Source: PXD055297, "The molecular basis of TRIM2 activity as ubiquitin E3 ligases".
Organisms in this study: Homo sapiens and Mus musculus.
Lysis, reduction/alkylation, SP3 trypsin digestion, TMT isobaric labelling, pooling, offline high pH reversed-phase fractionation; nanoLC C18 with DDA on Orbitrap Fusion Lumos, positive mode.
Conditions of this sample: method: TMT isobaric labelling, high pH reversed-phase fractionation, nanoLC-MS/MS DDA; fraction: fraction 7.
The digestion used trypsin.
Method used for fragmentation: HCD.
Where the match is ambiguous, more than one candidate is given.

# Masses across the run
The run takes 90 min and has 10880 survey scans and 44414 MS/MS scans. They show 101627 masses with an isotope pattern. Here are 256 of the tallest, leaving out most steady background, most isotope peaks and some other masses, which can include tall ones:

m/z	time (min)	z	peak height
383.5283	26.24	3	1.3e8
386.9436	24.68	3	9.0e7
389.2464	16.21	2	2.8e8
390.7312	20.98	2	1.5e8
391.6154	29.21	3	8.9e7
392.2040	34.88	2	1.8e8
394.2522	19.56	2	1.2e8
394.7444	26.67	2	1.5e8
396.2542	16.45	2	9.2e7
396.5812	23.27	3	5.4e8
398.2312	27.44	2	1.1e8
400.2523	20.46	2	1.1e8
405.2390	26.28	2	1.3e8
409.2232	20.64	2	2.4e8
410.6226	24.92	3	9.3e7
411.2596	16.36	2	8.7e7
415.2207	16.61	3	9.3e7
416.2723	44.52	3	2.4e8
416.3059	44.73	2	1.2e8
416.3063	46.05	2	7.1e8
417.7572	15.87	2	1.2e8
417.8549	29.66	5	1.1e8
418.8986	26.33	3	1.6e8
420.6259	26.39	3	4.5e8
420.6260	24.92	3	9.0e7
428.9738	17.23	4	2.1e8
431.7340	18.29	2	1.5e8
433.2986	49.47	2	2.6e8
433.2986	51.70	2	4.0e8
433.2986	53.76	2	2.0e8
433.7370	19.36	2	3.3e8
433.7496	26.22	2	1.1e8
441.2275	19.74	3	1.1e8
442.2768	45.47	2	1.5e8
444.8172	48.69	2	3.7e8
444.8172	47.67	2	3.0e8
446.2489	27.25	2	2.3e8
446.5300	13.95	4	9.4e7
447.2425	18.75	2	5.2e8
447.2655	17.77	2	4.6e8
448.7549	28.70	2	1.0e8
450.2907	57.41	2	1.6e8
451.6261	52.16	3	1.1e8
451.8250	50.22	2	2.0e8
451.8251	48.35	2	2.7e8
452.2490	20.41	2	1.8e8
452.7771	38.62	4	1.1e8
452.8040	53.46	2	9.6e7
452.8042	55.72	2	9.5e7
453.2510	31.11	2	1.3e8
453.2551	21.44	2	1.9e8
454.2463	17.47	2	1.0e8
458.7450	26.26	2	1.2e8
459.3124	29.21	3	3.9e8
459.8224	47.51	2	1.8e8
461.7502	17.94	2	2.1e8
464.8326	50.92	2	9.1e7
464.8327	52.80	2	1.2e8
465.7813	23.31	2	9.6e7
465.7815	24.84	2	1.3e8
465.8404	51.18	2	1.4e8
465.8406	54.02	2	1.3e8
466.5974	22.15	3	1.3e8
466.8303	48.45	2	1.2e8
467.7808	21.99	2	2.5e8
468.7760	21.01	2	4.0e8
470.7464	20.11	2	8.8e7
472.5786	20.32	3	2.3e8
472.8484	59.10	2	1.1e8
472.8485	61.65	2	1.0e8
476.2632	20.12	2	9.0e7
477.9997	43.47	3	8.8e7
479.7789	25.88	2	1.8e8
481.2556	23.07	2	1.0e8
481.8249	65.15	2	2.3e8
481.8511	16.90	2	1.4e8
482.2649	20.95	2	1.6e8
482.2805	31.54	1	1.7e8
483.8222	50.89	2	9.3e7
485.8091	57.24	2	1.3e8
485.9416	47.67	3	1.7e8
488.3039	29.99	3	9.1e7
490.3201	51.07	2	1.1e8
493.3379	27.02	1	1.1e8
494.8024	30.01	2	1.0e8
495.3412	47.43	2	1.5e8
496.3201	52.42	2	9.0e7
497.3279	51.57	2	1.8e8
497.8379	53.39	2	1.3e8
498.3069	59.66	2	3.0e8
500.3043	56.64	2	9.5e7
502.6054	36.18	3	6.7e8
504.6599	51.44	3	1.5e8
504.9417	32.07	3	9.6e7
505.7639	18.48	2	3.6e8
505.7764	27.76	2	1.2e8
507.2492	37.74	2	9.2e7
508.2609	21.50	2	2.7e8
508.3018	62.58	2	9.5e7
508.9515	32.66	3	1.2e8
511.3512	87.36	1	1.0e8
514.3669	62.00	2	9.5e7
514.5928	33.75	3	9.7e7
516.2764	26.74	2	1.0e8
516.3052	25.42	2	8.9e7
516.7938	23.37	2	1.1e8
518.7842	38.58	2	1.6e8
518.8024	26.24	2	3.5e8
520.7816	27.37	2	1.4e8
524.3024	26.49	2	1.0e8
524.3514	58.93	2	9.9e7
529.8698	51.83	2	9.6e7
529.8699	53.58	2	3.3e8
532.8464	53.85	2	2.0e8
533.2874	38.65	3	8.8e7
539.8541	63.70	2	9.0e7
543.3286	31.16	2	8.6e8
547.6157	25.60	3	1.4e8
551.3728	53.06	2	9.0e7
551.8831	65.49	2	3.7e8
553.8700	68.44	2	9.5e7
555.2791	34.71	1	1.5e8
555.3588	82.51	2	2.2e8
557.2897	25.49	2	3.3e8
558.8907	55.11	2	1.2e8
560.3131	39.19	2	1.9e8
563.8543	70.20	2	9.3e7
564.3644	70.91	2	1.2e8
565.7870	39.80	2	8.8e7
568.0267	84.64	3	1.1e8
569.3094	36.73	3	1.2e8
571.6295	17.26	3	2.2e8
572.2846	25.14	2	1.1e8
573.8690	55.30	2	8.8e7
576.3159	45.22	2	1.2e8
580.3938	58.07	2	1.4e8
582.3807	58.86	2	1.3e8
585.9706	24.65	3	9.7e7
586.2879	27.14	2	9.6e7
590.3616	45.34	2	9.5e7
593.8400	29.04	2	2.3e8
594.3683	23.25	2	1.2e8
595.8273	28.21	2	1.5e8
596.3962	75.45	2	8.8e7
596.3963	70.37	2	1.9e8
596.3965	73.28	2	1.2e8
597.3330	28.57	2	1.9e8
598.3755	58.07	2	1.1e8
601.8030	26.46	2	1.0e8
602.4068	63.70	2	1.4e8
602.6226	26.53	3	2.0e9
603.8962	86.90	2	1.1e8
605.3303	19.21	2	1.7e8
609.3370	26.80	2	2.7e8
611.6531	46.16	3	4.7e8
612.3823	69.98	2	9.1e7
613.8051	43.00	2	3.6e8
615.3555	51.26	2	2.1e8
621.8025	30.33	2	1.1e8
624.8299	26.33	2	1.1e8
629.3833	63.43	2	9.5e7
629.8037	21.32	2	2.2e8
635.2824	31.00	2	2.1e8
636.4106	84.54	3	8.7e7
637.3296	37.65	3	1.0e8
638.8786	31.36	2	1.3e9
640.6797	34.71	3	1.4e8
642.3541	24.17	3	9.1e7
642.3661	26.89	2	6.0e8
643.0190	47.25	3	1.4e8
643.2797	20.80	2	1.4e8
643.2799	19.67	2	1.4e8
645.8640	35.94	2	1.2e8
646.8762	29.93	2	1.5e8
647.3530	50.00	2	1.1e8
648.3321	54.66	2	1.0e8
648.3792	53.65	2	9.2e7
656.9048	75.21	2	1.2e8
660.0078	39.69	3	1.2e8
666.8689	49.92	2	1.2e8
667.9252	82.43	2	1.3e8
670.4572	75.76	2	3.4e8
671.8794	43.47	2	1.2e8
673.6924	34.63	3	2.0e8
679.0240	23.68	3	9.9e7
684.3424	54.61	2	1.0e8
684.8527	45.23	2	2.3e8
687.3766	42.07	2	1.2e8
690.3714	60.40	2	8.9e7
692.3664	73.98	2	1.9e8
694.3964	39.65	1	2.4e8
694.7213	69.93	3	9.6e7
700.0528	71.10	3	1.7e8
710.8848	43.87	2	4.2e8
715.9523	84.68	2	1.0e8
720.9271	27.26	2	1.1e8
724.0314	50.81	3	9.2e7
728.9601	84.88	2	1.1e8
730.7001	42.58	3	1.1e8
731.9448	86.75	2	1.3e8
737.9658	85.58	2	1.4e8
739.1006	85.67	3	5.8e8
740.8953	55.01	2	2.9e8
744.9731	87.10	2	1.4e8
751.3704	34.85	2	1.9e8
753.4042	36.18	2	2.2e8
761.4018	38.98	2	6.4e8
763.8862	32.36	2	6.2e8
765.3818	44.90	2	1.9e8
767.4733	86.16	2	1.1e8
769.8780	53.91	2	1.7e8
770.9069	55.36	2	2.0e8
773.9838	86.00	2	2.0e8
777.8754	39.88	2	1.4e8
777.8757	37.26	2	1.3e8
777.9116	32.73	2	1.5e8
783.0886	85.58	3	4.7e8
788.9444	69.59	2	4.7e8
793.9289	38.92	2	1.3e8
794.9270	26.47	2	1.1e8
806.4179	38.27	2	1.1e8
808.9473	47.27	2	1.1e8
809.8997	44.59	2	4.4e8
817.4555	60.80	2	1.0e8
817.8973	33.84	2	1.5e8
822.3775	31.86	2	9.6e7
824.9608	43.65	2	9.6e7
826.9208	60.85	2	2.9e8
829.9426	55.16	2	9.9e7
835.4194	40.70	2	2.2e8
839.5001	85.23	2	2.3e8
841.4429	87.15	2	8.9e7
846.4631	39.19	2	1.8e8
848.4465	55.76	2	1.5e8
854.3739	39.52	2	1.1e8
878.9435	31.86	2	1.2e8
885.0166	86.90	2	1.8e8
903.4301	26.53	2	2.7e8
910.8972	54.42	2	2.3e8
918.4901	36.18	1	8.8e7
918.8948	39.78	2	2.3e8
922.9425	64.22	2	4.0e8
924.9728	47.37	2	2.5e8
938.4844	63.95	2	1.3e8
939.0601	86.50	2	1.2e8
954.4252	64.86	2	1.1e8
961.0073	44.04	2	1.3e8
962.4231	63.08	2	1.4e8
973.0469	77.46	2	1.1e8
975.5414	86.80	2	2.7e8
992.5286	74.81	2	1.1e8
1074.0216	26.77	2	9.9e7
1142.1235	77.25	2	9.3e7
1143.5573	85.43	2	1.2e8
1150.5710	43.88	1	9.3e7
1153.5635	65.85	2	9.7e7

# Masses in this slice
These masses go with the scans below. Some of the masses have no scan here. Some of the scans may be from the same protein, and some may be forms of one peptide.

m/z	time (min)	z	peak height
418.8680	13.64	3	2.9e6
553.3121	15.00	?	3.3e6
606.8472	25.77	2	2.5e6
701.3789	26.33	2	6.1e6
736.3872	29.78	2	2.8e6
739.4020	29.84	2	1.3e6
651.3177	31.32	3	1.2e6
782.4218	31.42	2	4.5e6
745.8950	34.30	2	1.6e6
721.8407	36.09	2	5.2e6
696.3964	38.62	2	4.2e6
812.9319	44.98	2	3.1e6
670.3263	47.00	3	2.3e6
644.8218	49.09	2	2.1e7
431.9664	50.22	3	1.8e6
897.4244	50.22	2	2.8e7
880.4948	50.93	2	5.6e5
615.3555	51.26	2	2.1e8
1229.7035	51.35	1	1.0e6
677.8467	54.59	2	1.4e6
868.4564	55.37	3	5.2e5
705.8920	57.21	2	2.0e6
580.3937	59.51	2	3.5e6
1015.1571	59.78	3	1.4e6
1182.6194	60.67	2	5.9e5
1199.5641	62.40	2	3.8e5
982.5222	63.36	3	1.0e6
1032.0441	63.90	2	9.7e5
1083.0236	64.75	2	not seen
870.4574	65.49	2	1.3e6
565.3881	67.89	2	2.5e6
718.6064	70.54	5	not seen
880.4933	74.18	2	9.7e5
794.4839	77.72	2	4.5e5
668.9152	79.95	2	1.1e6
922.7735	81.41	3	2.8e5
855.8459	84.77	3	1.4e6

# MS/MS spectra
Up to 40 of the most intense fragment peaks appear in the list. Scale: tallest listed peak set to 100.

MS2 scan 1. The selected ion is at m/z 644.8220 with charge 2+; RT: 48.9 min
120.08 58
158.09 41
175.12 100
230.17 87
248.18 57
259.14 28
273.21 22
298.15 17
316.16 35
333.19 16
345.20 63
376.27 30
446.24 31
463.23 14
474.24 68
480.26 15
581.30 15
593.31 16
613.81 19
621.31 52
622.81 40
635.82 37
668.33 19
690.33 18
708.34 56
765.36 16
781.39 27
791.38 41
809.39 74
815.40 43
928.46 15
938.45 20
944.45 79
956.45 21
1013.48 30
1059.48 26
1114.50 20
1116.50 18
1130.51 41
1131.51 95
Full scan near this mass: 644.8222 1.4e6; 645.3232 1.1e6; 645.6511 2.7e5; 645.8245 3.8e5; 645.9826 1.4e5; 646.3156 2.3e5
Candidate: (tmt)-DEFSTFGTR
Chance of being right: 99%
Not ruled out: none close
Peaks accounted for: immonium F at 120.08, y1-NH3+ at 158.09, y1+ at 175.12, cleaved tag at 230.17, y2-NH3+ at 259.14, y3-NH3+ at 316.16, y3+ at 333.19, b1+ at 345.20, a2+ at 446.24, y4-NH3+ at 463.23, b2+ at 474.24, y4+ at 480.26, y5+ at 581.30, a3+ at 593.31, b3+ at 621.31, p-H2O++ at 635.82, y6+ at 668.33, b4-H2O+ at 690.33, b4+ at 708.34, a5+ at 781.39, b5-H2O+ at 791.38, b5+ at 809.39, y7+ at 815.40, a6+ at 928.46, b6-H2O+ at 938.45, y8+ at 944.45, b6+ at 956.45, b7+ at 1013.48

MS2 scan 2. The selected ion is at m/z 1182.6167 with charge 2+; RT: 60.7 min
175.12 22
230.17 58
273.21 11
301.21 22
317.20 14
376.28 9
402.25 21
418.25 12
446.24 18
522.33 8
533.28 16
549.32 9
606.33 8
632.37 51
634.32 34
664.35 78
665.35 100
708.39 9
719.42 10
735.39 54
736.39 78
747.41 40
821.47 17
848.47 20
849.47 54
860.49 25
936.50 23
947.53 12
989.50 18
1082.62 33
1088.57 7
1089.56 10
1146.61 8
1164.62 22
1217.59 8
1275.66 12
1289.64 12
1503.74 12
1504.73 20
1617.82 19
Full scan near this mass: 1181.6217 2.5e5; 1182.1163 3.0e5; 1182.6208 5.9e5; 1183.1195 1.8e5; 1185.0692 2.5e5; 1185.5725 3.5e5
Candidate: (tmt)-SESTLLSQAEVGQGDASTVVR selected as M+1
Chance of being right: 99%
Not ruled out: none close
Peaks accounted for: y1+ at 175.12, cleaved tag at 230.17, b1+ at 317.20, a2+ at 418.25, b2+ at 446.24, b3+ at 533.28, a4+ at 606.33, y6+ at 632.37, b4+ at 634.32, a5+ at 719.42, b5+ at 747.41, b6+ at 860.49, b7+ at 947.53, y10+ at 989.50, y11+ at 1088.57, b9+ at 1146.61, b10+ at 1275.66, y15+ at 1503.74, y15+ isotope at 1504.73

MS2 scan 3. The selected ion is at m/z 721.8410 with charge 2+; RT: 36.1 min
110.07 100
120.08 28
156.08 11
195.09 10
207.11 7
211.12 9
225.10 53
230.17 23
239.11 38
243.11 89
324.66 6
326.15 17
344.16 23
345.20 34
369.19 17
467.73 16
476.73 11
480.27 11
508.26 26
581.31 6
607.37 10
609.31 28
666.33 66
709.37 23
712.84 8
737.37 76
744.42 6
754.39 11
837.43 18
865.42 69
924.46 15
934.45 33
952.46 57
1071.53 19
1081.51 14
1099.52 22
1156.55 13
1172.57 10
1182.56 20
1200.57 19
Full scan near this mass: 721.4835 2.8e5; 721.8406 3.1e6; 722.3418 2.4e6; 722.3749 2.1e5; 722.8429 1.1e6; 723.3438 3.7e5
Candidate: (tmt)-DYTGAQSFTHS
Chance of being right: 99%
Not ruled out: none close
Peaks accounted for: immonium H at 110.07, immonium F at 120.08, internal-TH-CO at 211.12, y2-H2O+ at 225.10, cleaved tag at 230.17, internal-TH at 239.11, y2+ at 243.11, y3-H2O+ at 326.15, y3+ at 344.16, b1+ at 345.20, a2+ at 480.27, b2+ at 508.26, a3+ at 581.31, b3+ at 609.31, b4+ at 666.33, a5+ at 709.37, p-H2O++ at 712.84, b5+ at 737.37, a6+ at 837.43, b6+ at 865.42, a7+ at 924.46, b7-H2O+ at 934.45, b7+ at 952.46, a8+ at 1071.53, b8-H2O+ at 1081.51, b8+ at 1099.52, a9+ at 1172.57, b9-H2O+ at 1182.56, b9+ at 1200.57

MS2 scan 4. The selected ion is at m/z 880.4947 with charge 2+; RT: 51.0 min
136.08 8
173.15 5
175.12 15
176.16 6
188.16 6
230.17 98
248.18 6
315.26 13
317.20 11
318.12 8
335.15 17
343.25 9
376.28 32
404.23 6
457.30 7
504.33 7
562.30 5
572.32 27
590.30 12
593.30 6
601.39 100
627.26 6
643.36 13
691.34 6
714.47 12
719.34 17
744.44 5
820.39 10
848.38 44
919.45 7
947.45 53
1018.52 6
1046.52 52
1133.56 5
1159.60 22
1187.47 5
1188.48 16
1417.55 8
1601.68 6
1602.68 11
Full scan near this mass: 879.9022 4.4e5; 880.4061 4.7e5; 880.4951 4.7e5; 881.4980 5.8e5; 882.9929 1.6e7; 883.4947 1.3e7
Candidate: (tmt)-SSGEEEVVIPQK(tmt)
Chance of being right: 99%
Not ruled out: none close
Peaks accounted for: cleaved tag at 230.17, b1+ at 317.20, y1+ at 376.28, b2+ at 404.23, y2+ at 504.33, a4+ at 562.30, b4+ at 590.30, y3+ at 601.39, a5+ at 691.34, y4+ at 714.47, b5+ at 719.34, a6+ at 820.39, b6+ at 848.38, a7+ at 919.45, b7+ at 947.45, a8+ at 1018.52, b8+ at 1046.52, b9+ at 1159.60

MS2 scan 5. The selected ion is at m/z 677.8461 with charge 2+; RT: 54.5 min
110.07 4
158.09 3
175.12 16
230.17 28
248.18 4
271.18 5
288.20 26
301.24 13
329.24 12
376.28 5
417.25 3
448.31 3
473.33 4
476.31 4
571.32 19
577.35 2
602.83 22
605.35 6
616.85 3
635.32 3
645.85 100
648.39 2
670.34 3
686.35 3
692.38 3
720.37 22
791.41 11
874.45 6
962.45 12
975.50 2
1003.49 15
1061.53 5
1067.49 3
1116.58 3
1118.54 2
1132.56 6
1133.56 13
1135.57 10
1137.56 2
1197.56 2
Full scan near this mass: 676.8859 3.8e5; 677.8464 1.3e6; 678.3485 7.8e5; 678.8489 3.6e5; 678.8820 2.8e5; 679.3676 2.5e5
Candidate: (tmt)-VFEDAM(ox)EIR
Chance of being right: 99%
Not ruled out: none close
Peaks accounted for: y1-NH3+ at 158.09, y1+ at 175.12, cleaved tag at 230.17, y2-NH3+ at 271.18, y2+ at 288.20, a1+ at 301.24, b1+ at 329.24, y3+ at 417.25, a2+ at 448.31, b2+ at 476.31, y5-CH4SO+ at 571.32, a3+ at 577.35, b3+ at 605.35, y5+ at 635.32, p-CH4SO++ at 645.85, y6-CH4SO+ at 686.35, a4+ at 692.38, b4+ at 720.37, b5+ at 791.41, b6-CH4SO+ at 874.45, y8-CH4SO+ at 962.45, b7-CH4SO+ at 1003.49, b7+ at 1067.49, b8-CH4SO+ at 1116.58

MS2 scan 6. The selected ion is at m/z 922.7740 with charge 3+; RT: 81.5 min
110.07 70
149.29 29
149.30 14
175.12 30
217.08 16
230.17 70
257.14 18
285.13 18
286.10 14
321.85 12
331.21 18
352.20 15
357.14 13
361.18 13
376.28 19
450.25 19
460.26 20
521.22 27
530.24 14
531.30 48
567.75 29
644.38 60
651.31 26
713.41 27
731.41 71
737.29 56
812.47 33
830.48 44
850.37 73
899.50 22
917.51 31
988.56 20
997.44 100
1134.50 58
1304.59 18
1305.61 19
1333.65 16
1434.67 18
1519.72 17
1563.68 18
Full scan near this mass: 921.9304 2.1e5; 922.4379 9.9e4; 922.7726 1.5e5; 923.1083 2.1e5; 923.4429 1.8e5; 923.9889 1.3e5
Candidate: (tmt)-TEALSVSASEEEGLHFLSEC(cam)GER
Chance of being right: 99%
Not ruled out: none close
Peaks accounted for: immonium H at 110.07, y1+ at 175.12, internal-SE at 217.08, cleaved tag at 230.17, internal-HF-CO at 257.14, internal-HF at 285.13, b1+ at 331.21, y3+ at 361.18, b2+ at 460.26, y4+ at 521.22, b3+ at 531.30, y9++ at 567.75, b4+ at 644.38, b5-H2O+ at 713.41, b5+ at 731.41, y6+ at 737.29, b6-H2O+ at 812.47, b6+ at 830.48, y7+ at 850.37, b7-H2O+ at 899.50, b7+ at 917.51, b8+ at 988.56, y8+ at 997.44, y9+ at 1134.50, y11+ at 1304.59, b11+ at 1333.65, b13+ at 1519.72

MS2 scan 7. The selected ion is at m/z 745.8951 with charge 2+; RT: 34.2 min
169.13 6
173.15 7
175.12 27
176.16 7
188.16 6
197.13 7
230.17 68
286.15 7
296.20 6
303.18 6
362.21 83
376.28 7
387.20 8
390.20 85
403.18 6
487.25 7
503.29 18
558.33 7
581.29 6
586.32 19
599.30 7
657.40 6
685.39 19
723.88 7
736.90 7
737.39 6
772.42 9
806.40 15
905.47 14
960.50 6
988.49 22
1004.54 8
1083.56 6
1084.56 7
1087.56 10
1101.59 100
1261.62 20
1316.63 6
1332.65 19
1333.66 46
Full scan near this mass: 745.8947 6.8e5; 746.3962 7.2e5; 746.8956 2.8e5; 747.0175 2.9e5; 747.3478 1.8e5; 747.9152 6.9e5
Candidate: (tmt)-C(cam)PVVSSEVTQR
Chance of being right: 99%
Not ruled out: none close
Peaks accounted for: internal-PV-CO at 169.13, y1+ at 175.12, internal-PV at 197.13, cleaved tag at 230.17, y2-NH3+ at 286.15, internal-PVV at 296.20, y2+ at 303.18, a1+ at 362.21, y3-NH3+ at 387.20, b1+ at 390.20, internal-VSSE at 403.18, b2+ at 487.25, y4+ at 503.29, a3+ at 558.33, b3+ at 586.32, internal-PVVSSE at 599.30, a4+ at 657.40, b4+ at 685.39, p-H2O++ at 736.90, p-NH3++ at 737.39, b5+ at 772.42, y7+ at 806.40, y8+ at 905.47, a7+ at 960.50, b7+ at 988.49, y9+ at 1004.54, y10-NH3+ at 1084.56, b8+ at 1087.56, y10+ at 1101.59

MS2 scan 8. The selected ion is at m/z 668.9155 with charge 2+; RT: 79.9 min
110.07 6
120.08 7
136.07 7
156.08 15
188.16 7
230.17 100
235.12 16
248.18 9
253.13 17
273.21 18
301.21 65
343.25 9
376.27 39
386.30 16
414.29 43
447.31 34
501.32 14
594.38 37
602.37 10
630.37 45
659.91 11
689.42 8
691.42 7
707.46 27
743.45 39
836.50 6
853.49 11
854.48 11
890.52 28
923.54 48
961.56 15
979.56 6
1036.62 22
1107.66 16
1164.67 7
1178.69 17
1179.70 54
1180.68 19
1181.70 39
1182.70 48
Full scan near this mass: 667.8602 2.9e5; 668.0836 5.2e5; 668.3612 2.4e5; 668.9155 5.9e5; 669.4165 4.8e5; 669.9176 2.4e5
Candidate: (tmt)-AISELFAK(tmt)
Chance of being right: 99%
Not ruled out: none close
Peaks accounted for: immonium F at 120.08, cleaved tag at 230.17, a1+ at 273.21, b1+ at 301.21, y1+ at 376.27, a2+ at 386.30, b2+ at 414.29, y2+ at 447.31, b3+ at 501.32, y3+ at 594.38, a4+ at 602.37, b4+ at 630.37, p-H2O++ at 659.91, y4+ at 707.46, b5+ at 743.45, y5+ at 836.50, b6+ at 890.52, y6+ at 923.54, b7+ at 961.56, y7+ at 1036.62

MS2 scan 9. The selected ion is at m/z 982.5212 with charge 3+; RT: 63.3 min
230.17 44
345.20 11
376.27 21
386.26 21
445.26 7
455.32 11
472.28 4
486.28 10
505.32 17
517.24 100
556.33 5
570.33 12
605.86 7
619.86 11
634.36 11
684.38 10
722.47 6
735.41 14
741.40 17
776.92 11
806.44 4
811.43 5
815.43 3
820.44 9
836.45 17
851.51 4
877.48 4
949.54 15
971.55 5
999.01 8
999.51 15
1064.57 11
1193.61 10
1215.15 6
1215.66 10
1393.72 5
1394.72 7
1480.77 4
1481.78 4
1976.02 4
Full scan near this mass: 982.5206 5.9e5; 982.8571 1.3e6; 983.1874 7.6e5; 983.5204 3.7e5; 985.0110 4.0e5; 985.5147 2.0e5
Candidate: (tmt)-DGDPK(tmt)PAVENASLEDLTTEEK(tmt)
Chance of being right: 99%
Not ruled out: none close
Peaks accounted for: cleaved tag at 230.17, b1+ at 345.20, y1+ at 376.27, internal-PK(tmt) at 455.32, b5++ at 486.28, y2+ at 505.32, b3+ at 517.24, b7++ at 570.33, b8++ at 619.86, y3+ at 634.36, b9++ at 684.38, internal-PK(tmt)PAV at 722.47, y4+ at 735.41, b10++ at 741.40, b11++ at 776.92, b12-H2O++ at 811.43, b12++ at 820.44, y5+ at 836.45, y6+ at 949.54, b5+ at 971.55, b15++ at 999.01, b15++ isotope at 999.51, y7+ at 1064.57, y8+ at 1193.61, y18++ at 1215.15, y18++ isotope at 1215.66, y10+ at 1393.72, y10+ isotope at 1394.72

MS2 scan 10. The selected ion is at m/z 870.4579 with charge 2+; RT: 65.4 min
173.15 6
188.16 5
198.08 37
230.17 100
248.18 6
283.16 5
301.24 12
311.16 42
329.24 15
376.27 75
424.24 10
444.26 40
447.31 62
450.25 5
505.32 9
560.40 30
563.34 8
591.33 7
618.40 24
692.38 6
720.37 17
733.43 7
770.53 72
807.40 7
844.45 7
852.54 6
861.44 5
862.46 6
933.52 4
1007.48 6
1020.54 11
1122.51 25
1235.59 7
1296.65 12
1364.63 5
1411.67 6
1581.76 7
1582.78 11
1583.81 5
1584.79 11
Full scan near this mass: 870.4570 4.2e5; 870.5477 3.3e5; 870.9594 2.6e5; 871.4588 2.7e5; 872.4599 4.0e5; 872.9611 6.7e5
Candidate: (tmt)-VDFESAEDLEK(tmt)
Chance of being right: 99%
Not ruled out: none close
Peaks accounted for: cleaved tag at 230.17, a1+ at 301.24, b1+ at 329.24, y1+ at 376.27, b2+ at 444.26, y2+ at 505.32, a3+ at 563.34, b3+ at 591.33, y3+ at 618.40, a4+ at 692.38, b4+ at 720.37, y4+ at 733.43, b5+ at 807.40, y5-H2O+ at 844.45, p-H2O++ at 861.44, y5+ at 862.46, y6+ at 933.52, b7+ at 1007.48, y7+ at 1020.54, b8+ at 1122.51, b9+ at 1235.59, y9+ at 1296.65, b10+ at 1364.63, y10+ at 1411.67

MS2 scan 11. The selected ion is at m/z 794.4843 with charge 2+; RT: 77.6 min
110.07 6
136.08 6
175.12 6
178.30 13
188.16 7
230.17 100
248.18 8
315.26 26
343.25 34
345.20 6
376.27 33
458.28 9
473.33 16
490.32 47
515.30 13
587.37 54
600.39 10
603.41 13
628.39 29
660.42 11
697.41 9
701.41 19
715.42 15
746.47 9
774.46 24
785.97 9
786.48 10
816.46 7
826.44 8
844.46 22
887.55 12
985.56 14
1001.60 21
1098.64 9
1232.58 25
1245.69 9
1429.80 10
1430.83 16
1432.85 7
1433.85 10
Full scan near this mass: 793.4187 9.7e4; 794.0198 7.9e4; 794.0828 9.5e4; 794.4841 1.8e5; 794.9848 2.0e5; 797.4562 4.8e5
Candidate: (tmt)-LFIGNLNPNK(tmt)
Chance of being right: 99%
Not ruled out: none close
Peaks accounted for: cleaved tag at 230.17, a1+ at 315.26, b1+ at 343.25, y1+ at 376.27, b2+ at 490.32, y3+ at 587.37, b3+ at 603.41, b4+ at 660.42, y4+ at 701.41, a5+ at 746.47, b5+ at 774.46, p-NH3++ at 785.97, b6+ at 887.55, y7+ at 985.56, b7+ at 1001.60, b8+ at 1098.64

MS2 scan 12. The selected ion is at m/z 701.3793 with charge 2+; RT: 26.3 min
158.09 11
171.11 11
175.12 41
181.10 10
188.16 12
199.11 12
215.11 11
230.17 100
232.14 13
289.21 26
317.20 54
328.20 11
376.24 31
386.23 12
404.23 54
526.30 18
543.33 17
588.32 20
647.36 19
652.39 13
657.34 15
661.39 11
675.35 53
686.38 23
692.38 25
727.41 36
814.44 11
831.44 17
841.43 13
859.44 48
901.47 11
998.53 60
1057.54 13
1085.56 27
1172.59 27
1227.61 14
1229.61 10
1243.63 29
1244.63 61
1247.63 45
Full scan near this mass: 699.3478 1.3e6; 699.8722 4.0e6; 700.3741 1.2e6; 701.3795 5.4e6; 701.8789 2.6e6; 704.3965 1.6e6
Candidate: (tmt)-SSPSSPSPTLGR
Chance of being right: 99%
Not ruled out: none close
Peaks accounted for: y1-NH3+ at 158.09, internal-LG at 171.11, y1+ at 175.12, internal-PT-H2O at 181.10, internal-PT at 199.11, y2-NH3+ at 215.11, cleaved tag at 230.17, y2+ at 232.14, a1+ at 289.21, b1+ at 317.20, y3-NH3+ at 328.20, a2+ at 376.24, b2-H2O+ at 386.23, b2+ at 404.23, y5-NH3+ at 526.30, y5+ at 543.33, b4+ at 588.32, a5+ at 647.36, b5-H2O+ at 657.34, b5+ at 675.35, p-H2O++ at 692.38, y7+ at 727.41, y8+ at 814.44, a7+ at 831.44, b7-H2O+ at 841.43, b7+ at 859.44, y9+ at 901.47, y10+ at 998.53, b9+ at 1057.54, y11+ at 1085.56

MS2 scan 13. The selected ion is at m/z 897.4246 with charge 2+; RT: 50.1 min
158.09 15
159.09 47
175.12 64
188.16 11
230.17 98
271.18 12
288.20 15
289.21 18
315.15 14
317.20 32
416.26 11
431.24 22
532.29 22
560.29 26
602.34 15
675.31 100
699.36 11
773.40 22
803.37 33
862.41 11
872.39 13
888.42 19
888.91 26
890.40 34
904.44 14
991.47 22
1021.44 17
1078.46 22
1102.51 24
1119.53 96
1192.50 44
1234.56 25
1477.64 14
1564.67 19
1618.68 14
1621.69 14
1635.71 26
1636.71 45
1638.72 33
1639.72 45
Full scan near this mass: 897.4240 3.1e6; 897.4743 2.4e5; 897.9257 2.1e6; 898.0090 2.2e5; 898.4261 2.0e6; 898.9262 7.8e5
Candidate: (tmt)-SNEDQSMGNWQIR
Chance of being right: 99%
Not ruled out: none close
Peaks accounted for: y1-NH3+ at 158.09, immonium W at 159.09, y1+ at 175.12, cleaved tag at 230.17, y2-NH3+ at 271.18, y2+ at 288.20, a1+ at 289.21, internal-WQ at 315.15, b1+ at 317.20, y3+ at 416.26, b2+ at 431.24, a3+ at 532.29, b3+ at 560.29, y4+ at 602.34, b4+ at 675.31, y5-NH3+ at 699.36, y6+ at 773.40, b5+ at 803.37, a6+ at 862.41, b6-H2O+ at 872.39, p-H2O++ at 888.42, p-NH3++ at 888.91, b6+ at 890.40, y7+ at 904.44, y8+ at 991.47, b7+ at 1021.44, b8+ at 1078.46, y9-NH3+ at 1102.51, y9+ at 1119.53, b9+ at 1192.50, y10+ at 1234.56, y12+ at 1477.64

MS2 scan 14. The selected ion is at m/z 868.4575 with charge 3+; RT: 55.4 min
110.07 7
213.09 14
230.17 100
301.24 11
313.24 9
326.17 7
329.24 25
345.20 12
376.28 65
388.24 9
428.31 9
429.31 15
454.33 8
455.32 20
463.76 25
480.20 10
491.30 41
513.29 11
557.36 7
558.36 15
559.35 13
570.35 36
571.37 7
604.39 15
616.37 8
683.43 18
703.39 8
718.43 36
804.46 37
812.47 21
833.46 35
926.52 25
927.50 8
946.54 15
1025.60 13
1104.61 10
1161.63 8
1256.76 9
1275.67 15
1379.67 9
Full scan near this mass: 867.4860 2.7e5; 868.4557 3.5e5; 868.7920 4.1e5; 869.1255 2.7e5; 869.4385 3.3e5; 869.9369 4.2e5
Candidate: K(tmt)PDLENVSSEGGGGTLDNLDK(tmt)
Chance of being right: 98%
Not ruled out: none close
Peaks accounted for: internal-PD at 213.09, cleaved tag at 230.17, internal-PDL at 326.17, y1+ at 376.28, b2+ at 455.32, b6++ at 463.76, y2+ at 491.30, b7++ at 513.29, b3+ at 570.35, y3+ at 604.39, b4+ at 683.43, y4+ at 718.43, b5+ at 812.47, y5+ at 833.46, b6+ at 926.52, y6+ at 946.54, y8+ at 1104.61, y9+ at 1161.63, y11+ at 1275.67

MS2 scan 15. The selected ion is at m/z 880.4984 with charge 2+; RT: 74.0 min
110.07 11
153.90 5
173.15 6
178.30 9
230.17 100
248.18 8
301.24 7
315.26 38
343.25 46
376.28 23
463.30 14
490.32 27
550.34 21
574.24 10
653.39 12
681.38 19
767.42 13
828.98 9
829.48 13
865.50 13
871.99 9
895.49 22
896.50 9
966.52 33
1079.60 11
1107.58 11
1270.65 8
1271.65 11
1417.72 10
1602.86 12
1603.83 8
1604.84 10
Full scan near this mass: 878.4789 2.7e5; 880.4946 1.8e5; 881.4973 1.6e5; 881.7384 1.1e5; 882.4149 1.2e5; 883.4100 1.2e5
Candidate: (tmt)-IFYNQAIMSSK(tmt)
Chance of being right: 90%
Not ruled out: none close
Peaks accounted for: cleaved tag at 230.17, a1+ at 315.26, b1+ at 343.25, y1+ at 376.28, y2+ at 463.30, b2+ at 490.32, y3+ at 550.34, b3+ at 653.39, y4+ at 681.38, b4+ at 767.42, y6+ at 865.50, p-NH3++ at 871.99, b5+ at 895.49, b6+ at 966.52, b7+ at 1079.60, y8+ at 1107.58, y9+ at 1270.65, y9+ isotope at 1271.65, y10+ at 1417.72

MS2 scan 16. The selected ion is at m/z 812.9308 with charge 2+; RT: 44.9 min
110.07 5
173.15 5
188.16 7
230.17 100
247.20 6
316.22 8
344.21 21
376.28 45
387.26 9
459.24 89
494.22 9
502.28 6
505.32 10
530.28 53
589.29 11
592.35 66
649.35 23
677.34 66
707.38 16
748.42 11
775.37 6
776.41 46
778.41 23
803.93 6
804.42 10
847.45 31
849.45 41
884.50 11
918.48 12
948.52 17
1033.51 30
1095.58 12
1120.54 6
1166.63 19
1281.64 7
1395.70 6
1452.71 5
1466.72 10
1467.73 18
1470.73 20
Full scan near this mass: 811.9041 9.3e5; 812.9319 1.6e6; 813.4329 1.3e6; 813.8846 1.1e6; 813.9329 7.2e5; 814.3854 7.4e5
Candidate: (tmt)-NDAFVAADSEK(tmt)
Chance of being right: 99%
Not ruled out: none close
Peaks accounted for: cleaved tag at 230.17, a1+ at 316.22, b1+ at 344.21, y1+ at 376.28, b2+ at 459.24, a3+ at 502.28, y2+ at 505.32, b3+ at 530.28, y3+ at 592.35, a4+ at 649.35, b4+ at 677.34, y4+ at 707.38, a5+ at 748.42, b5+ at 776.41, y5+ at 778.41, p-H2O++ at 803.93, p-NH3++ at 804.42, b6+ at 847.45, y6+ at 849.45, b7+ at 918.48, y7+ at 948.52, b8+ at 1033.51, y8+ at 1095.58, b9+ at 1120.54, y9+ at 1166.63, y10+ at 1281.64

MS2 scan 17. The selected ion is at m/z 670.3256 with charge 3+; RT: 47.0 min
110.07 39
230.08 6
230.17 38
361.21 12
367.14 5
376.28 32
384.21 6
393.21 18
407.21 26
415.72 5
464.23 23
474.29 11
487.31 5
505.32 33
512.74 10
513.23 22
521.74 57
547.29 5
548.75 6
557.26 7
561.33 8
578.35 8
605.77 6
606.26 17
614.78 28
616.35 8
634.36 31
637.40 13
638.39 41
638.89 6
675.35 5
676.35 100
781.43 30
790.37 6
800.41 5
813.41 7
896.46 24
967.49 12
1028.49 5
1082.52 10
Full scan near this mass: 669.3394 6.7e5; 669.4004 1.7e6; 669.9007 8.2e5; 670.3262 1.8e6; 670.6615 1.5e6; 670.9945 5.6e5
Candidate: (tmt)-MISDHNDADFEEK(tmt)
Chance of being right: 99%
Not ruled out: none close
Peaks accounted for: immonium H at 110.07, internal-ND at 230.08, cleaved tag at 230.17, b1+ at 361.21, internal-DHN at 367.14, y1+ at 376.28, b5++ at 407.21, b6++ at 464.23, b2+ at 474.29, y2-H2O+ at 487.31, y2+ at 505.32, b7-H2O++ at 512.74, b7-NH3++ at 513.23, b7++ at 521.74, b8-NH3++ at 548.75, b8++ at 557.26, b3+ at 561.33, b9-H2O++ at 605.77, b9-NH3++ at 606.26, b9++ at 614.78, y3-H2O+ at 616.35, y3+ at 634.36, b4+ at 676.35, y4+ at 781.43, b5+ at 813.41, y5+ at 896.46, y6+ at 967.49, y7+ at 1082.52

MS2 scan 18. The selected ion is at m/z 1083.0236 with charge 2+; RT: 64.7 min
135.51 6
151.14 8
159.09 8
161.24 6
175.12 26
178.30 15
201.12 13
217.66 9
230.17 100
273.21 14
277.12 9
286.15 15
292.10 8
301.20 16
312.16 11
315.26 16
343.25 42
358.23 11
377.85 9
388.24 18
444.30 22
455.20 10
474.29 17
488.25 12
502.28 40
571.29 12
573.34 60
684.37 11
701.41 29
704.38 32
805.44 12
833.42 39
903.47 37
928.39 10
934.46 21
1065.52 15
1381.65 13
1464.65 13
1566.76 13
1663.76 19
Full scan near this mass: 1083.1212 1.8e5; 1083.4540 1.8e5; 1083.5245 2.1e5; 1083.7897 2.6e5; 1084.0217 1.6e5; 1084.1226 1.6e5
Candidate: (tmt)-ASNPGQFESDSDVLWQR
Chance of being right: 90%
Not ruled out: none close
Peaks accounted for: immonium W at 159.09, y1+ at 175.12, cleaved tag at 230.17, a1+ at 273.21, y2-NH3+ at 286.15, b1+ at 301.20, b2+ at 388.24, a3+ at 474.29, b3+ at 502.28, y5+ at 701.41, y7+ at 903.47, y11+ at 1381.65, b12+ at 1464.65, y14+ at 1663.76

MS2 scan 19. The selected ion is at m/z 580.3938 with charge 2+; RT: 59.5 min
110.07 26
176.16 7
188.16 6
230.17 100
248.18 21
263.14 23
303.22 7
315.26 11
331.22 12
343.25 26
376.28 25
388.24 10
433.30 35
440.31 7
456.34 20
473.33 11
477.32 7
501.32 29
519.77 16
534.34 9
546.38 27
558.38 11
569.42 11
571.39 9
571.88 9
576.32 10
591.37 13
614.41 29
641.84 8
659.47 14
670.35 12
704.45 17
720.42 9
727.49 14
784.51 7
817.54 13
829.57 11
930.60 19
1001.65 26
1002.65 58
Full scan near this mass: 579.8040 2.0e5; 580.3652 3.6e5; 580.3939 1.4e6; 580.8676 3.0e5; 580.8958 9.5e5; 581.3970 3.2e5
Candidate: (tmt)-TGLIIGK(tmt)
Chance of being right: 45%
Not ruled out: (tmt)-TGLLLGK(tmt) 45%
Peaks accounted for, assuming the first: cleaved tag at 230.17, a1+ at 303.22, b1+ at 331.22, y1+ at 376.28, b2+ at 388.24, y2+ at 433.30, a3+ at 473.33, b3+ at 501.32, y3+ at 546.38, p-H2O++ at 571.39, p-NH3++ at 571.88, b4+ at 614.41, y4+ at 659.47, b5+ at 727.49, y6+ at 829.57

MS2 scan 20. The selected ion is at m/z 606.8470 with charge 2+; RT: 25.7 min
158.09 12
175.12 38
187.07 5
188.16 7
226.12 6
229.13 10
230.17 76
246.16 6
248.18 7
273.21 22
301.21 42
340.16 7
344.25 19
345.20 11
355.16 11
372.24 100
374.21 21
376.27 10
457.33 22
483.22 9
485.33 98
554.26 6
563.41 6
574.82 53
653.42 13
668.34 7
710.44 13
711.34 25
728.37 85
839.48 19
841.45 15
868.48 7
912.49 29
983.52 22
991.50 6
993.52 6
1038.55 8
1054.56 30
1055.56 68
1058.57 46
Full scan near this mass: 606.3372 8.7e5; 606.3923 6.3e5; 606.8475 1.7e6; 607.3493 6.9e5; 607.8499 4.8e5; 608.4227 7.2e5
Candidate: (tmt)-AAIPAGEQAR
Chance of being right: 99%
Not ruled out: none close
Peaks accounted for: y1-NH3+ at 158.09, y1+ at 175.12, internal-GE at 187.07, internal-PAG at 226.12, y2-NH3+ at 229.13, cleaved tag at 230.17, y2+ at 246.16, a1+ at 273.21, b1+ at 301.21, a2+ at 344.25, internal-PAGE at 355.16, b2+ at 372.24, y3+ at 374.21, a3+ at 457.33, internal-PAGEQ at 483.22, b3+ at 485.33, internal-PAGEQA at 554.26, b5+ at 653.42, b6+ at 710.44, y7-NH3+ at 711.34, y7+ at 728.37, b7+ at 839.48, y8+ at 841.45, y9+ at 912.49

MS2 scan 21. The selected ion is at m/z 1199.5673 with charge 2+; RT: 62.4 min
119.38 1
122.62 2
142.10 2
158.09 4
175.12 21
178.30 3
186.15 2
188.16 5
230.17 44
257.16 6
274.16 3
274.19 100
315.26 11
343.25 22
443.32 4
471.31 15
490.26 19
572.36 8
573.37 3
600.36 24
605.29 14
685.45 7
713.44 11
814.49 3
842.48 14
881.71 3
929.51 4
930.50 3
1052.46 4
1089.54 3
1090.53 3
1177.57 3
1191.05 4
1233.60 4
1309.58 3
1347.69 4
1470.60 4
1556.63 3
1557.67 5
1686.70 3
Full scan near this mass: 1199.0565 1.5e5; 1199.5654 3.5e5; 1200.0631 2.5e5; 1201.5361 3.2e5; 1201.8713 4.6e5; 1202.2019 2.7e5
Candidate: (tmt)-LQELESC(cam)SGLGSTSDDTDVR
Chance of being right: 99%
Not ruled out: none close
Peaks accounted for: y1-NH3+ at 158.09, y1+ at 175.12, cleaved tag at 230.17, y2-NH3+ at 257.16, y2+ at 274.19, a1+ at 315.26, b1+ at 343.25, a2+ at 443.32, b2+ at 471.31, y4+ at 490.26, a3+ at 572.36, b3+ at 600.36, y5+ at 605.29, a4+ at 685.45, b4+ at 713.44, a5+ at 814.49, b5+ at 842.48, b6+ at 929.51, y10+ at 1052.46, b7+ at 1089.54, p-NH3++ at 1191.05, b9+ at 1233.60, y13+ at 1309.58

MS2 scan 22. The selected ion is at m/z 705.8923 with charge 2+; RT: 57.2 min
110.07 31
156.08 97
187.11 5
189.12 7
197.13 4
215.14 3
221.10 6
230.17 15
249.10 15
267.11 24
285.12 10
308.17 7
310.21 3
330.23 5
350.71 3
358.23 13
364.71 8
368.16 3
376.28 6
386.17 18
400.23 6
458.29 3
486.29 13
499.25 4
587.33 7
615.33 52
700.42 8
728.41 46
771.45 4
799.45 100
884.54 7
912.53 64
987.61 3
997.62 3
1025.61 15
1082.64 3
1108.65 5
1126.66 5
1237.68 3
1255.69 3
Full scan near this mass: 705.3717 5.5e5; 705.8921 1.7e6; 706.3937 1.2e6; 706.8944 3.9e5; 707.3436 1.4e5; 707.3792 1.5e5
Candidate: (tmt)-QQEIALITEH
Chance of being right: 99%
Not ruled out: none close
Peaks accounted for: immonium H at 110.07, y1+ at 156.08, internal-IT-H2O at 197.13, internal-IT at 215.14, cleaved tag at 230.17, y2-H2O+ at 267.11, y2+ at 285.12, a1+ at 330.23, b1+ at 358.23, y3-H2O+ at 368.16, y3+ at 386.17, a2+ at 458.29, b2+ at 486.29, y4+ at 499.25, a3+ at 587.33, b3+ at 615.33, a4+ at 700.42, b4+ at 728.41, a5+ at 771.45, b5+ at 799.45, a6+ at 884.54, b6+ at 912.53, a7+ at 997.62, b7+ at 1025.61, b8-H2O+ at 1108.65, b8+ at 1126.66

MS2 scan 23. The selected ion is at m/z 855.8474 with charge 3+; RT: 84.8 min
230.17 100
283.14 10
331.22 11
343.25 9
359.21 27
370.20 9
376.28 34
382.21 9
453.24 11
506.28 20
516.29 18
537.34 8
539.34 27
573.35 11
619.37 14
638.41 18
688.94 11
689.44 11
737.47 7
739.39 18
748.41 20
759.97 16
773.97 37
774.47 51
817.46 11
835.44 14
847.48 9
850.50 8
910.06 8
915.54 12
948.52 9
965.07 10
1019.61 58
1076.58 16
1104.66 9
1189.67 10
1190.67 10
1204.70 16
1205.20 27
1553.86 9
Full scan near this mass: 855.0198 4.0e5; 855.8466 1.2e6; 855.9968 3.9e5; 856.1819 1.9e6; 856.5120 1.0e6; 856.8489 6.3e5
Candidate: (tmt)-EFIESLQLK(tmt)PGQVVYK(tmt)
Chance of being right: 99%
Not ruled out: none close
Peaks accounted for: cleaved tag at 230.17, internal-PGQ at 283.14, a1+ at 331.22, b1+ at 359.21, y1+ at 376.28, internal-PGQV at 382.21, b2+ at 506.28, y2+ at 539.34, b3+ at 619.37, y3+ at 638.41, y8++ at 688.94, y8++ isotope at 689.44, y4+ at 737.47, b4+ at 748.41, b9++ at 773.97, b9++ isotope at 774.47, b5+ at 835.44, b6+ at 948.52, y7+ at 1019.61, b7+ at 1076.58, b8+ at 1189.67, b8+ isotope at 1190.67

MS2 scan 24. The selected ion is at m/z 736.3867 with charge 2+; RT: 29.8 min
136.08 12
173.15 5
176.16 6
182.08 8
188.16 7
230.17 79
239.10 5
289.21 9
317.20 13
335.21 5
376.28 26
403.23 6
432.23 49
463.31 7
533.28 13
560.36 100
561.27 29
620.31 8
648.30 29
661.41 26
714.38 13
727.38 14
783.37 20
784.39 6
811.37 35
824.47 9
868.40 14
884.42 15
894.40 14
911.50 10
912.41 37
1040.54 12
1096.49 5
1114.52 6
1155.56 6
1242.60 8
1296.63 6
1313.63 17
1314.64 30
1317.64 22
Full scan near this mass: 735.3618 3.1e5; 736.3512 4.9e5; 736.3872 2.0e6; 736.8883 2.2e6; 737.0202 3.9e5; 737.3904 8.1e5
Candidate: (tmt)-SDESYTPSK(tmt)
Chance of being right: 99%
Not ruled out: none close
Peaks accounted for: immonium Y at 136.08, cleaved tag at 230.17, a1+ at 289.21, b1+ at 317.20, y1+ at 376.28, b2+ at 432.23, y2+ at 463.31, a3+ at 533.28, y3+ at 560.36, b3+ at 561.27, a4+ at 620.31, b4+ at 648.30, y4+ at 661.41, p-H2O++ at 727.38, a5+ at 783.37, b5+ at 811.37, y5+ at 824.47, a6+ at 884.42, b6-H2O+ at 894.40, y6+ at 911.50, b6+ at 912.41, y7+ at 1040.54, b8+ at 1096.49

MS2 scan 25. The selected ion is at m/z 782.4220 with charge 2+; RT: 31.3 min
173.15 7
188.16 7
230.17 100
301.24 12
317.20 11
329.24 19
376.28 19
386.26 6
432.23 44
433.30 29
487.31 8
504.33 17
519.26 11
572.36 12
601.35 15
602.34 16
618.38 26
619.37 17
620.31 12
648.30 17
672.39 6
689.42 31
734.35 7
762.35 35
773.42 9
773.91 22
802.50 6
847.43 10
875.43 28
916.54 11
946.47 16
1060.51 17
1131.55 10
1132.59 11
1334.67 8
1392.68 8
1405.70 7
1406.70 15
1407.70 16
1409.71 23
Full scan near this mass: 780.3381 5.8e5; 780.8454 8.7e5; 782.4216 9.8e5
Candidate: (tmt)-SDSENLANAGK(tmt)
Chance of being right: 99%
Not ruled out: none close
Peaks accounted for: cleaved tag at 230.17, b1+ at 317.20, y1+ at 376.28, b2+ at 432.23, y2+ at 433.30, y3-NH3+ at 487.31, y3+ at 504.33, b3+ at 519.26, y4-NH3+ at 601.35, y4+ at 618.38, a4+ at 620.31, b4+ at 648.30, y5-NH3+ at 672.39, y5+ at 689.42, a5+ at 734.35, b5+ at 762.35, p-H2O++ at 773.42, p-NH3++ at 773.91, y6+ at 802.50, a6+ at 847.43, b6+ at 875.43, y7+ at 916.54, b7+ at 946.47, b8+ at 1060.51, b9+ at 1131.55

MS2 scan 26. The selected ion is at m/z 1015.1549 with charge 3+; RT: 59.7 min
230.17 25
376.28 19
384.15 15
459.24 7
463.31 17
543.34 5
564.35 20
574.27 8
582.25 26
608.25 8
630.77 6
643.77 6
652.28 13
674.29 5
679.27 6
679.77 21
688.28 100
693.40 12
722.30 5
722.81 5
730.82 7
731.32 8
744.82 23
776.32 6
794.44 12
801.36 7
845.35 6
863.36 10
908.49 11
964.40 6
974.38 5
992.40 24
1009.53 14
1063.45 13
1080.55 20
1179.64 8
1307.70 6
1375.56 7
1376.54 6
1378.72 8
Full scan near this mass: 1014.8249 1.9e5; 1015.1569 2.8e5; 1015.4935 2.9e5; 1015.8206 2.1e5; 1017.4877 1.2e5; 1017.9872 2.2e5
Candidate: (tmt)-NDDDSSEAM(ox)NDILAQVATNTETSK(tmt)
Chance of being right: 99%
Not ruled out: none close
Peaks accounted for: cleaved tag at 230.17, y1+ at 376.28, b2+ at 459.24, y2+ at 463.31, y3+ at 564.35, b3+ at 574.27, y4+ at 693.40, b5+ at 776.32, y5+ at 794.44, b6-H2O+ at 845.35, b6+ at 863.36, y6+ at 908.49, a7+ at 964.40, b7-H2O+ at 974.38, b7+ at 992.40, y7+ at 1009.53, b8+ at 1063.45, y9+ at 1179.64, y10+ at 1307.70, y11+ at 1378.72

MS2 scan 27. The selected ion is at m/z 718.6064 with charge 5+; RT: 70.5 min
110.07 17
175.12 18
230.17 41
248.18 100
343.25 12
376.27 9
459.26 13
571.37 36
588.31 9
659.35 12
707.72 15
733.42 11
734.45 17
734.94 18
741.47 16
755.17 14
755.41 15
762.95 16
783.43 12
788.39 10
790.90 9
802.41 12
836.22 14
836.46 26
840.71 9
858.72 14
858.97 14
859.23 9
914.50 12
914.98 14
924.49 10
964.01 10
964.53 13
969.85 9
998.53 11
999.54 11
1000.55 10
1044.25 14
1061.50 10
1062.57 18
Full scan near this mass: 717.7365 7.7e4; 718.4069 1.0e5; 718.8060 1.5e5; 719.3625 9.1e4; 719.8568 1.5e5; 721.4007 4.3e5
Candidate: unknown

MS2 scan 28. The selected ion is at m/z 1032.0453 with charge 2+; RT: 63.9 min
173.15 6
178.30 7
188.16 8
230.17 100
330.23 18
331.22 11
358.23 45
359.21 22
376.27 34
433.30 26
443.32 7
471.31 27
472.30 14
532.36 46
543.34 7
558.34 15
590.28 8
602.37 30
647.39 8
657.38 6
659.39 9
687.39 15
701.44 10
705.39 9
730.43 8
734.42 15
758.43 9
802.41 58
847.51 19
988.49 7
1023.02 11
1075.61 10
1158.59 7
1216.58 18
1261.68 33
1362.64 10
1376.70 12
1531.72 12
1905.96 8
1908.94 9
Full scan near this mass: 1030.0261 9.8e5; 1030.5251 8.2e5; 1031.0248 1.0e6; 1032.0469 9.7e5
Candidate: (tmt)-QLSEN(deam)GELDISDVGK(tmt)
Chance of being right: 99%
Not ruled out: none close
Peaks accounted for: cleaved tag at 230.17, a1+ at 330.23, b1+ at 358.23, y1+ at 376.27, y2+ at 433.30, a2+ at 443.32, b2+ at 471.31, y3+ at 532.36, b3+ at 558.34, y4+ at 647.39, a4+ at 659.39, b4+ at 687.39, y5+ at 734.42, b5+ at 802.41, y6+ at 847.51, y8+ at 1075.61, b9+ at 1216.58, y10+ at 1261.68, y11+ at 1376.70, b12+ at 1531.72

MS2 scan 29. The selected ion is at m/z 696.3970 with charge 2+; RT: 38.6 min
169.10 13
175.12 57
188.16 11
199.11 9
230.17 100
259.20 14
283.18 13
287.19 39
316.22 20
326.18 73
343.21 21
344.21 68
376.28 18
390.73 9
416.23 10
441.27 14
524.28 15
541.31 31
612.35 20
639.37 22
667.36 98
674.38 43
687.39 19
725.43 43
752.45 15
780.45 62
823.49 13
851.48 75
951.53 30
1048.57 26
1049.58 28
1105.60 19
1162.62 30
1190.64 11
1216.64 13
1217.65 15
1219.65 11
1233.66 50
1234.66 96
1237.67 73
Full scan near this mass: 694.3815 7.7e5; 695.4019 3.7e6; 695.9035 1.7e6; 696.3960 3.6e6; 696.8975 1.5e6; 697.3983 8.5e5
Candidate: (tmt)-GGPPELAPTPAR
Chance of being right: 99%
Not ruled out: none close
Peaks accounted for: internal-AP at 169.10, y1+ at 175.12, internal-PT at 199.11, cleaved tag at 230.17, a1+ at 259.20, b1+ at 287.19, a2+ at 316.22, y3-NH3+ at 326.18, y3+ at 343.21, b2+ at 344.21, b3+ at 441.27, y5-NH3+ at 524.28, y5+ at 541.31, y6+ at 612.35, a5+ at 639.37, b5+ at 667.36, p-H2O++ at 687.39, y7+ at 725.43, a6+ at 752.45, b6+ at 780.45, a7+ at 823.49, b7+ at 851.48, y9+ at 951.53, y10+ at 1048.57, b9+ at 1049.58, y11+ at 1105.60

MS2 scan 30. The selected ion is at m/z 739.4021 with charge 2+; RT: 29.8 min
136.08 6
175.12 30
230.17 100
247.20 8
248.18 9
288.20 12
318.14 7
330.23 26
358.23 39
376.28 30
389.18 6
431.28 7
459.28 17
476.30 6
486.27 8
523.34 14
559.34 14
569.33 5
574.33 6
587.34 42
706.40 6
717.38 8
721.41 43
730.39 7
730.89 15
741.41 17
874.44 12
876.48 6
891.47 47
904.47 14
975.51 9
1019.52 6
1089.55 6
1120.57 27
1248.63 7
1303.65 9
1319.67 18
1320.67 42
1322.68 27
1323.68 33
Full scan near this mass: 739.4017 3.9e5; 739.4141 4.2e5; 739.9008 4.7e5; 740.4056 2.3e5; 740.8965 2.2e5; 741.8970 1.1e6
Candidate: (tmt)-QTQPGYANTLR
Chance of being right: 99%
Not ruled out: none close
Peaks accounted for: immonium Y at 136.08, y1+ at 175.12, cleaved tag at 230.17, y2+ at 288.20, internal-PGY at 318.14, a1+ at 330.23, b1+ at 358.23, internal-PGYA at 389.18, a2+ at 431.28, b2+ at 459.28, y4-NH3+ at 486.27, a3+ at 559.34, b3-H2O+ at 569.33, y5+ at 574.33, b3+ at 587.34, p-H2O++ at 730.39, p-NH3++ at 730.89, b5+ at 741.41, y8-NH3+ at 874.44, a6+ at 876.48, y8+ at 891.47, b6+ at 904.47, b7+ at 975.51, y9+ at 1019.52, b8+ at 1089.55, y10+ at 1120.57

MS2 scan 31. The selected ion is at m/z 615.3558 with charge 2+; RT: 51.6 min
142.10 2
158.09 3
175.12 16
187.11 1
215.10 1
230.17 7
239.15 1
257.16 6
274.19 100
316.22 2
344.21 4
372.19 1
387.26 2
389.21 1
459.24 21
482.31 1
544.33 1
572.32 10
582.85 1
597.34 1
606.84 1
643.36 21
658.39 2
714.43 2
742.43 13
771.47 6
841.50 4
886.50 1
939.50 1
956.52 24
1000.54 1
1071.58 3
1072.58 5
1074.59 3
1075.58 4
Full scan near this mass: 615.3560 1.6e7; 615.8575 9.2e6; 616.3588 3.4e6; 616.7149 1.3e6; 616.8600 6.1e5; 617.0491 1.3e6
Candidate: (tmt)-NDLAVVDVR
Chance of being right: 99%
Not ruled out: none close
Peaks accounted for: y1-NH3+ at 158.09, y1+ at 175.12, internal-VD-CO at 187.11, internal-VD at 215.10, cleaved tag at 230.17, y2-NH3+ at 257.16, y2+ at 274.19, a1+ at 316.22, b1+ at 344.21, y3-NH3+ at 372.19, y3+ at 389.21, b2+ at 459.24, a3+ at 544.33, b3+ at 572.32, p-NH3++ at 606.84, b4+ at 643.36, y6+ at 658.39, a5+ at 714.43, b5+ at 742.43, y7+ at 771.47, b6+ at 841.50, y8+ at 886.50, b7-NH3+ at 939.50, b7+ at 956.52

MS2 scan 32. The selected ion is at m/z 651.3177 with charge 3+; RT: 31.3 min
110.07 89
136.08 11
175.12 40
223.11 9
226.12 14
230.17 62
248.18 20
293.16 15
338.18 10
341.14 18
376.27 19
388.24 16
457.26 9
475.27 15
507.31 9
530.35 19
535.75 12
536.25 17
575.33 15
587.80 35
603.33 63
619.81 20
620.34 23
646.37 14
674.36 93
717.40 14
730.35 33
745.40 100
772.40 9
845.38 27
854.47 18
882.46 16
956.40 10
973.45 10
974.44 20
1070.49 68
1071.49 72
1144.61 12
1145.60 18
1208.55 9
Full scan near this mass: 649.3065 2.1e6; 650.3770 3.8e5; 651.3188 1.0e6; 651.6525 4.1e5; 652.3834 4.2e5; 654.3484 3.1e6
Candidate: (tmt)-SASQAAHPQDSAFSYR
Chance of being right: 99%
Not ruled out: none close
Peaks accounted for: immonium H at 110.07, immonium Y at 136.08, y1+ at 175.12, internal-PQ at 226.12, cleaved tag at 230.17, y2+ at 338.18, internal-PQD at 341.14, b2+ at 388.24, b3-H2O+ at 457.26, b3+ at 475.27, y9++ at 535.75, a4+ at 575.33, b4+ at 603.33, a5+ at 646.37, b5+ at 674.36, a6+ at 717.40, y6+ at 730.35, b6+ at 745.40, y7+ at 845.38, a7+ at 854.47, b7+ at 882.46, y8-NH3+ at 956.40, y9+ at 1070.49, y9+ isotope at 1071.49

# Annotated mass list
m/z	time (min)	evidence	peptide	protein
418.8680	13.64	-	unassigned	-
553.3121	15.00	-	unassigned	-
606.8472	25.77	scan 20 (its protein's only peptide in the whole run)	(tmt)-AAIPAGEQAR	Mief1 (rests on one peptide)
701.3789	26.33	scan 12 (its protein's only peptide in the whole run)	(tmt)-SSPSSPSPTLGR	Tmem245 (rests on one peptide)
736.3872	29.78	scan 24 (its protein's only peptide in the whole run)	(tmt)-SDESYTPSK(tmt)	Anapc10 (rests on one peptide)
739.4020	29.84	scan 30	(tmt)-QTQPGYANTLR	Slc25a3
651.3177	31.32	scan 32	(tmt)-SASQAAHPQDSAFSYR	Gapvd1
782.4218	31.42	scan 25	(tmt)-SDSENLANAGK(tmt)	Rif1
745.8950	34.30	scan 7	(tmt)-C(cam)PVVSSEVTQR	Zfp644
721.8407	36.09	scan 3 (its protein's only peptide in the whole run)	(tmt)-DYTGAQSFTHS	Mpzl1 (rests on one peptide)
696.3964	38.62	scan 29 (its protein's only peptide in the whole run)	(tmt)-GGPPELAPTPAR	Spry4 (rests on one peptide)
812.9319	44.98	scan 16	(tmt)-NDAFVAADSEK(tmt)	Rif1
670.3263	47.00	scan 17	(tmt)-MISDHNDADFEEK(tmt)	Ubap2l
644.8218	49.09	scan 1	(tmt)-DEFSTFGTR	Cherp
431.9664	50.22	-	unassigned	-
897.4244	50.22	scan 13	(tmt)-SNEDQSMGNWQIR	Lmna
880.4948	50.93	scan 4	(tmt)-SSGEEEVVIPQK(tmt)	Ncl
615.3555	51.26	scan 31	(tmt)-NDLAVVDVR	Ncl
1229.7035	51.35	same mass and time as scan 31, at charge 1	(tmt)-NDLAVVDVR	Ncl
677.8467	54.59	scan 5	(tmt)-VFEDAM(ox)EIR	Ncl
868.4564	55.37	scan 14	K(tmt)PDLENVSSEGGGGTLDNLDK(tmt)	Rif1
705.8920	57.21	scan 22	(tmt)-QQEIALITEH	Rif1
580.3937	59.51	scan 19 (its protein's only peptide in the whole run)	(tmt)-TGLIIGK(tmt) (I or L uncertain)	Fubp1 (or a close relative) (rests on one peptide)
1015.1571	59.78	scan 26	(tmt)-NDDDSSEAM(ox)NDILAQVATNTETSK(tmt)	Ap1g1
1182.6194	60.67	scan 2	(tmt)-SESTLLSQAEVGQGDASTVVR selected as M+1	Zfp644
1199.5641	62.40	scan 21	(tmt)-LQELESC(cam)SGLGSTSDDTDVR	Gapvd1
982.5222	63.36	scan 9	(tmt)-DGDPK(tmt)PAVENASLEDLTTEEK(tmt)	Rif1
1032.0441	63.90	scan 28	(tmt)-QLSEN(deam)GELDISDVGK(tmt)	Rif1
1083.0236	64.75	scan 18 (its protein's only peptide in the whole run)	(tmt)-ASNPGQFESDSDVLWQR	Myrf (rests on one peptide)
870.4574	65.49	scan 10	(tmt)-VDFESAEDLEK(tmt)	Ncl
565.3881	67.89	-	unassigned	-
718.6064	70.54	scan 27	unassigned	-
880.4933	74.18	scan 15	(tmt)-IFYNQAIMSSK(tmt)	Mccc2
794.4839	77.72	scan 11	(tmt)-LFIGNLNPNK(tmt)	Ncl
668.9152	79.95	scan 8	(tmt)-AISELFAK(tmt)	Ncl
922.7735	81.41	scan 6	(tmt)-TEALSVSASEEEGLHFLSEC(cam)GER	Zfp644
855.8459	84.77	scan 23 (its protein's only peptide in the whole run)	(tmt)-EFIESLQLK(tmt)PGQVVYK(tmt)	Zdhhc3 (rests on one peptide)

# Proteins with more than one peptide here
- Scans 2, 6 and 7: 3 peptides of Zinc finger protein 644 (Zfp644, E9QA22). These scans cover residues 214-234, 555-565 and 1130-1152 of its 1323 residues.
- Scans 4, 5, 8, 10, 11 and 31: 6 peptides of Nucleolin (Ncl, P09405). These scans cover residues 40-51, 311-320, 328-344, 354-364 and 414-422 of its 707 residues.
- Scans 9, 14, 16, 22, 25 and 28: 6 peptides of Telomere-associated protein RIF1 (Rif1, Q6PR54). These scans cover residues 218-227, 1270-1280, 1340-1360, 1490-1510, 1845-1859 and 1881-1891 of its 2419 residues.
- Scans 21 and 32: 2 peptides of GTPase-activating protein and VPS9 domain-containing protein 1 (Gapvd1, Q6PAR5). These scans cover residues 735-754 and 1083-1098 of its 1458 residues.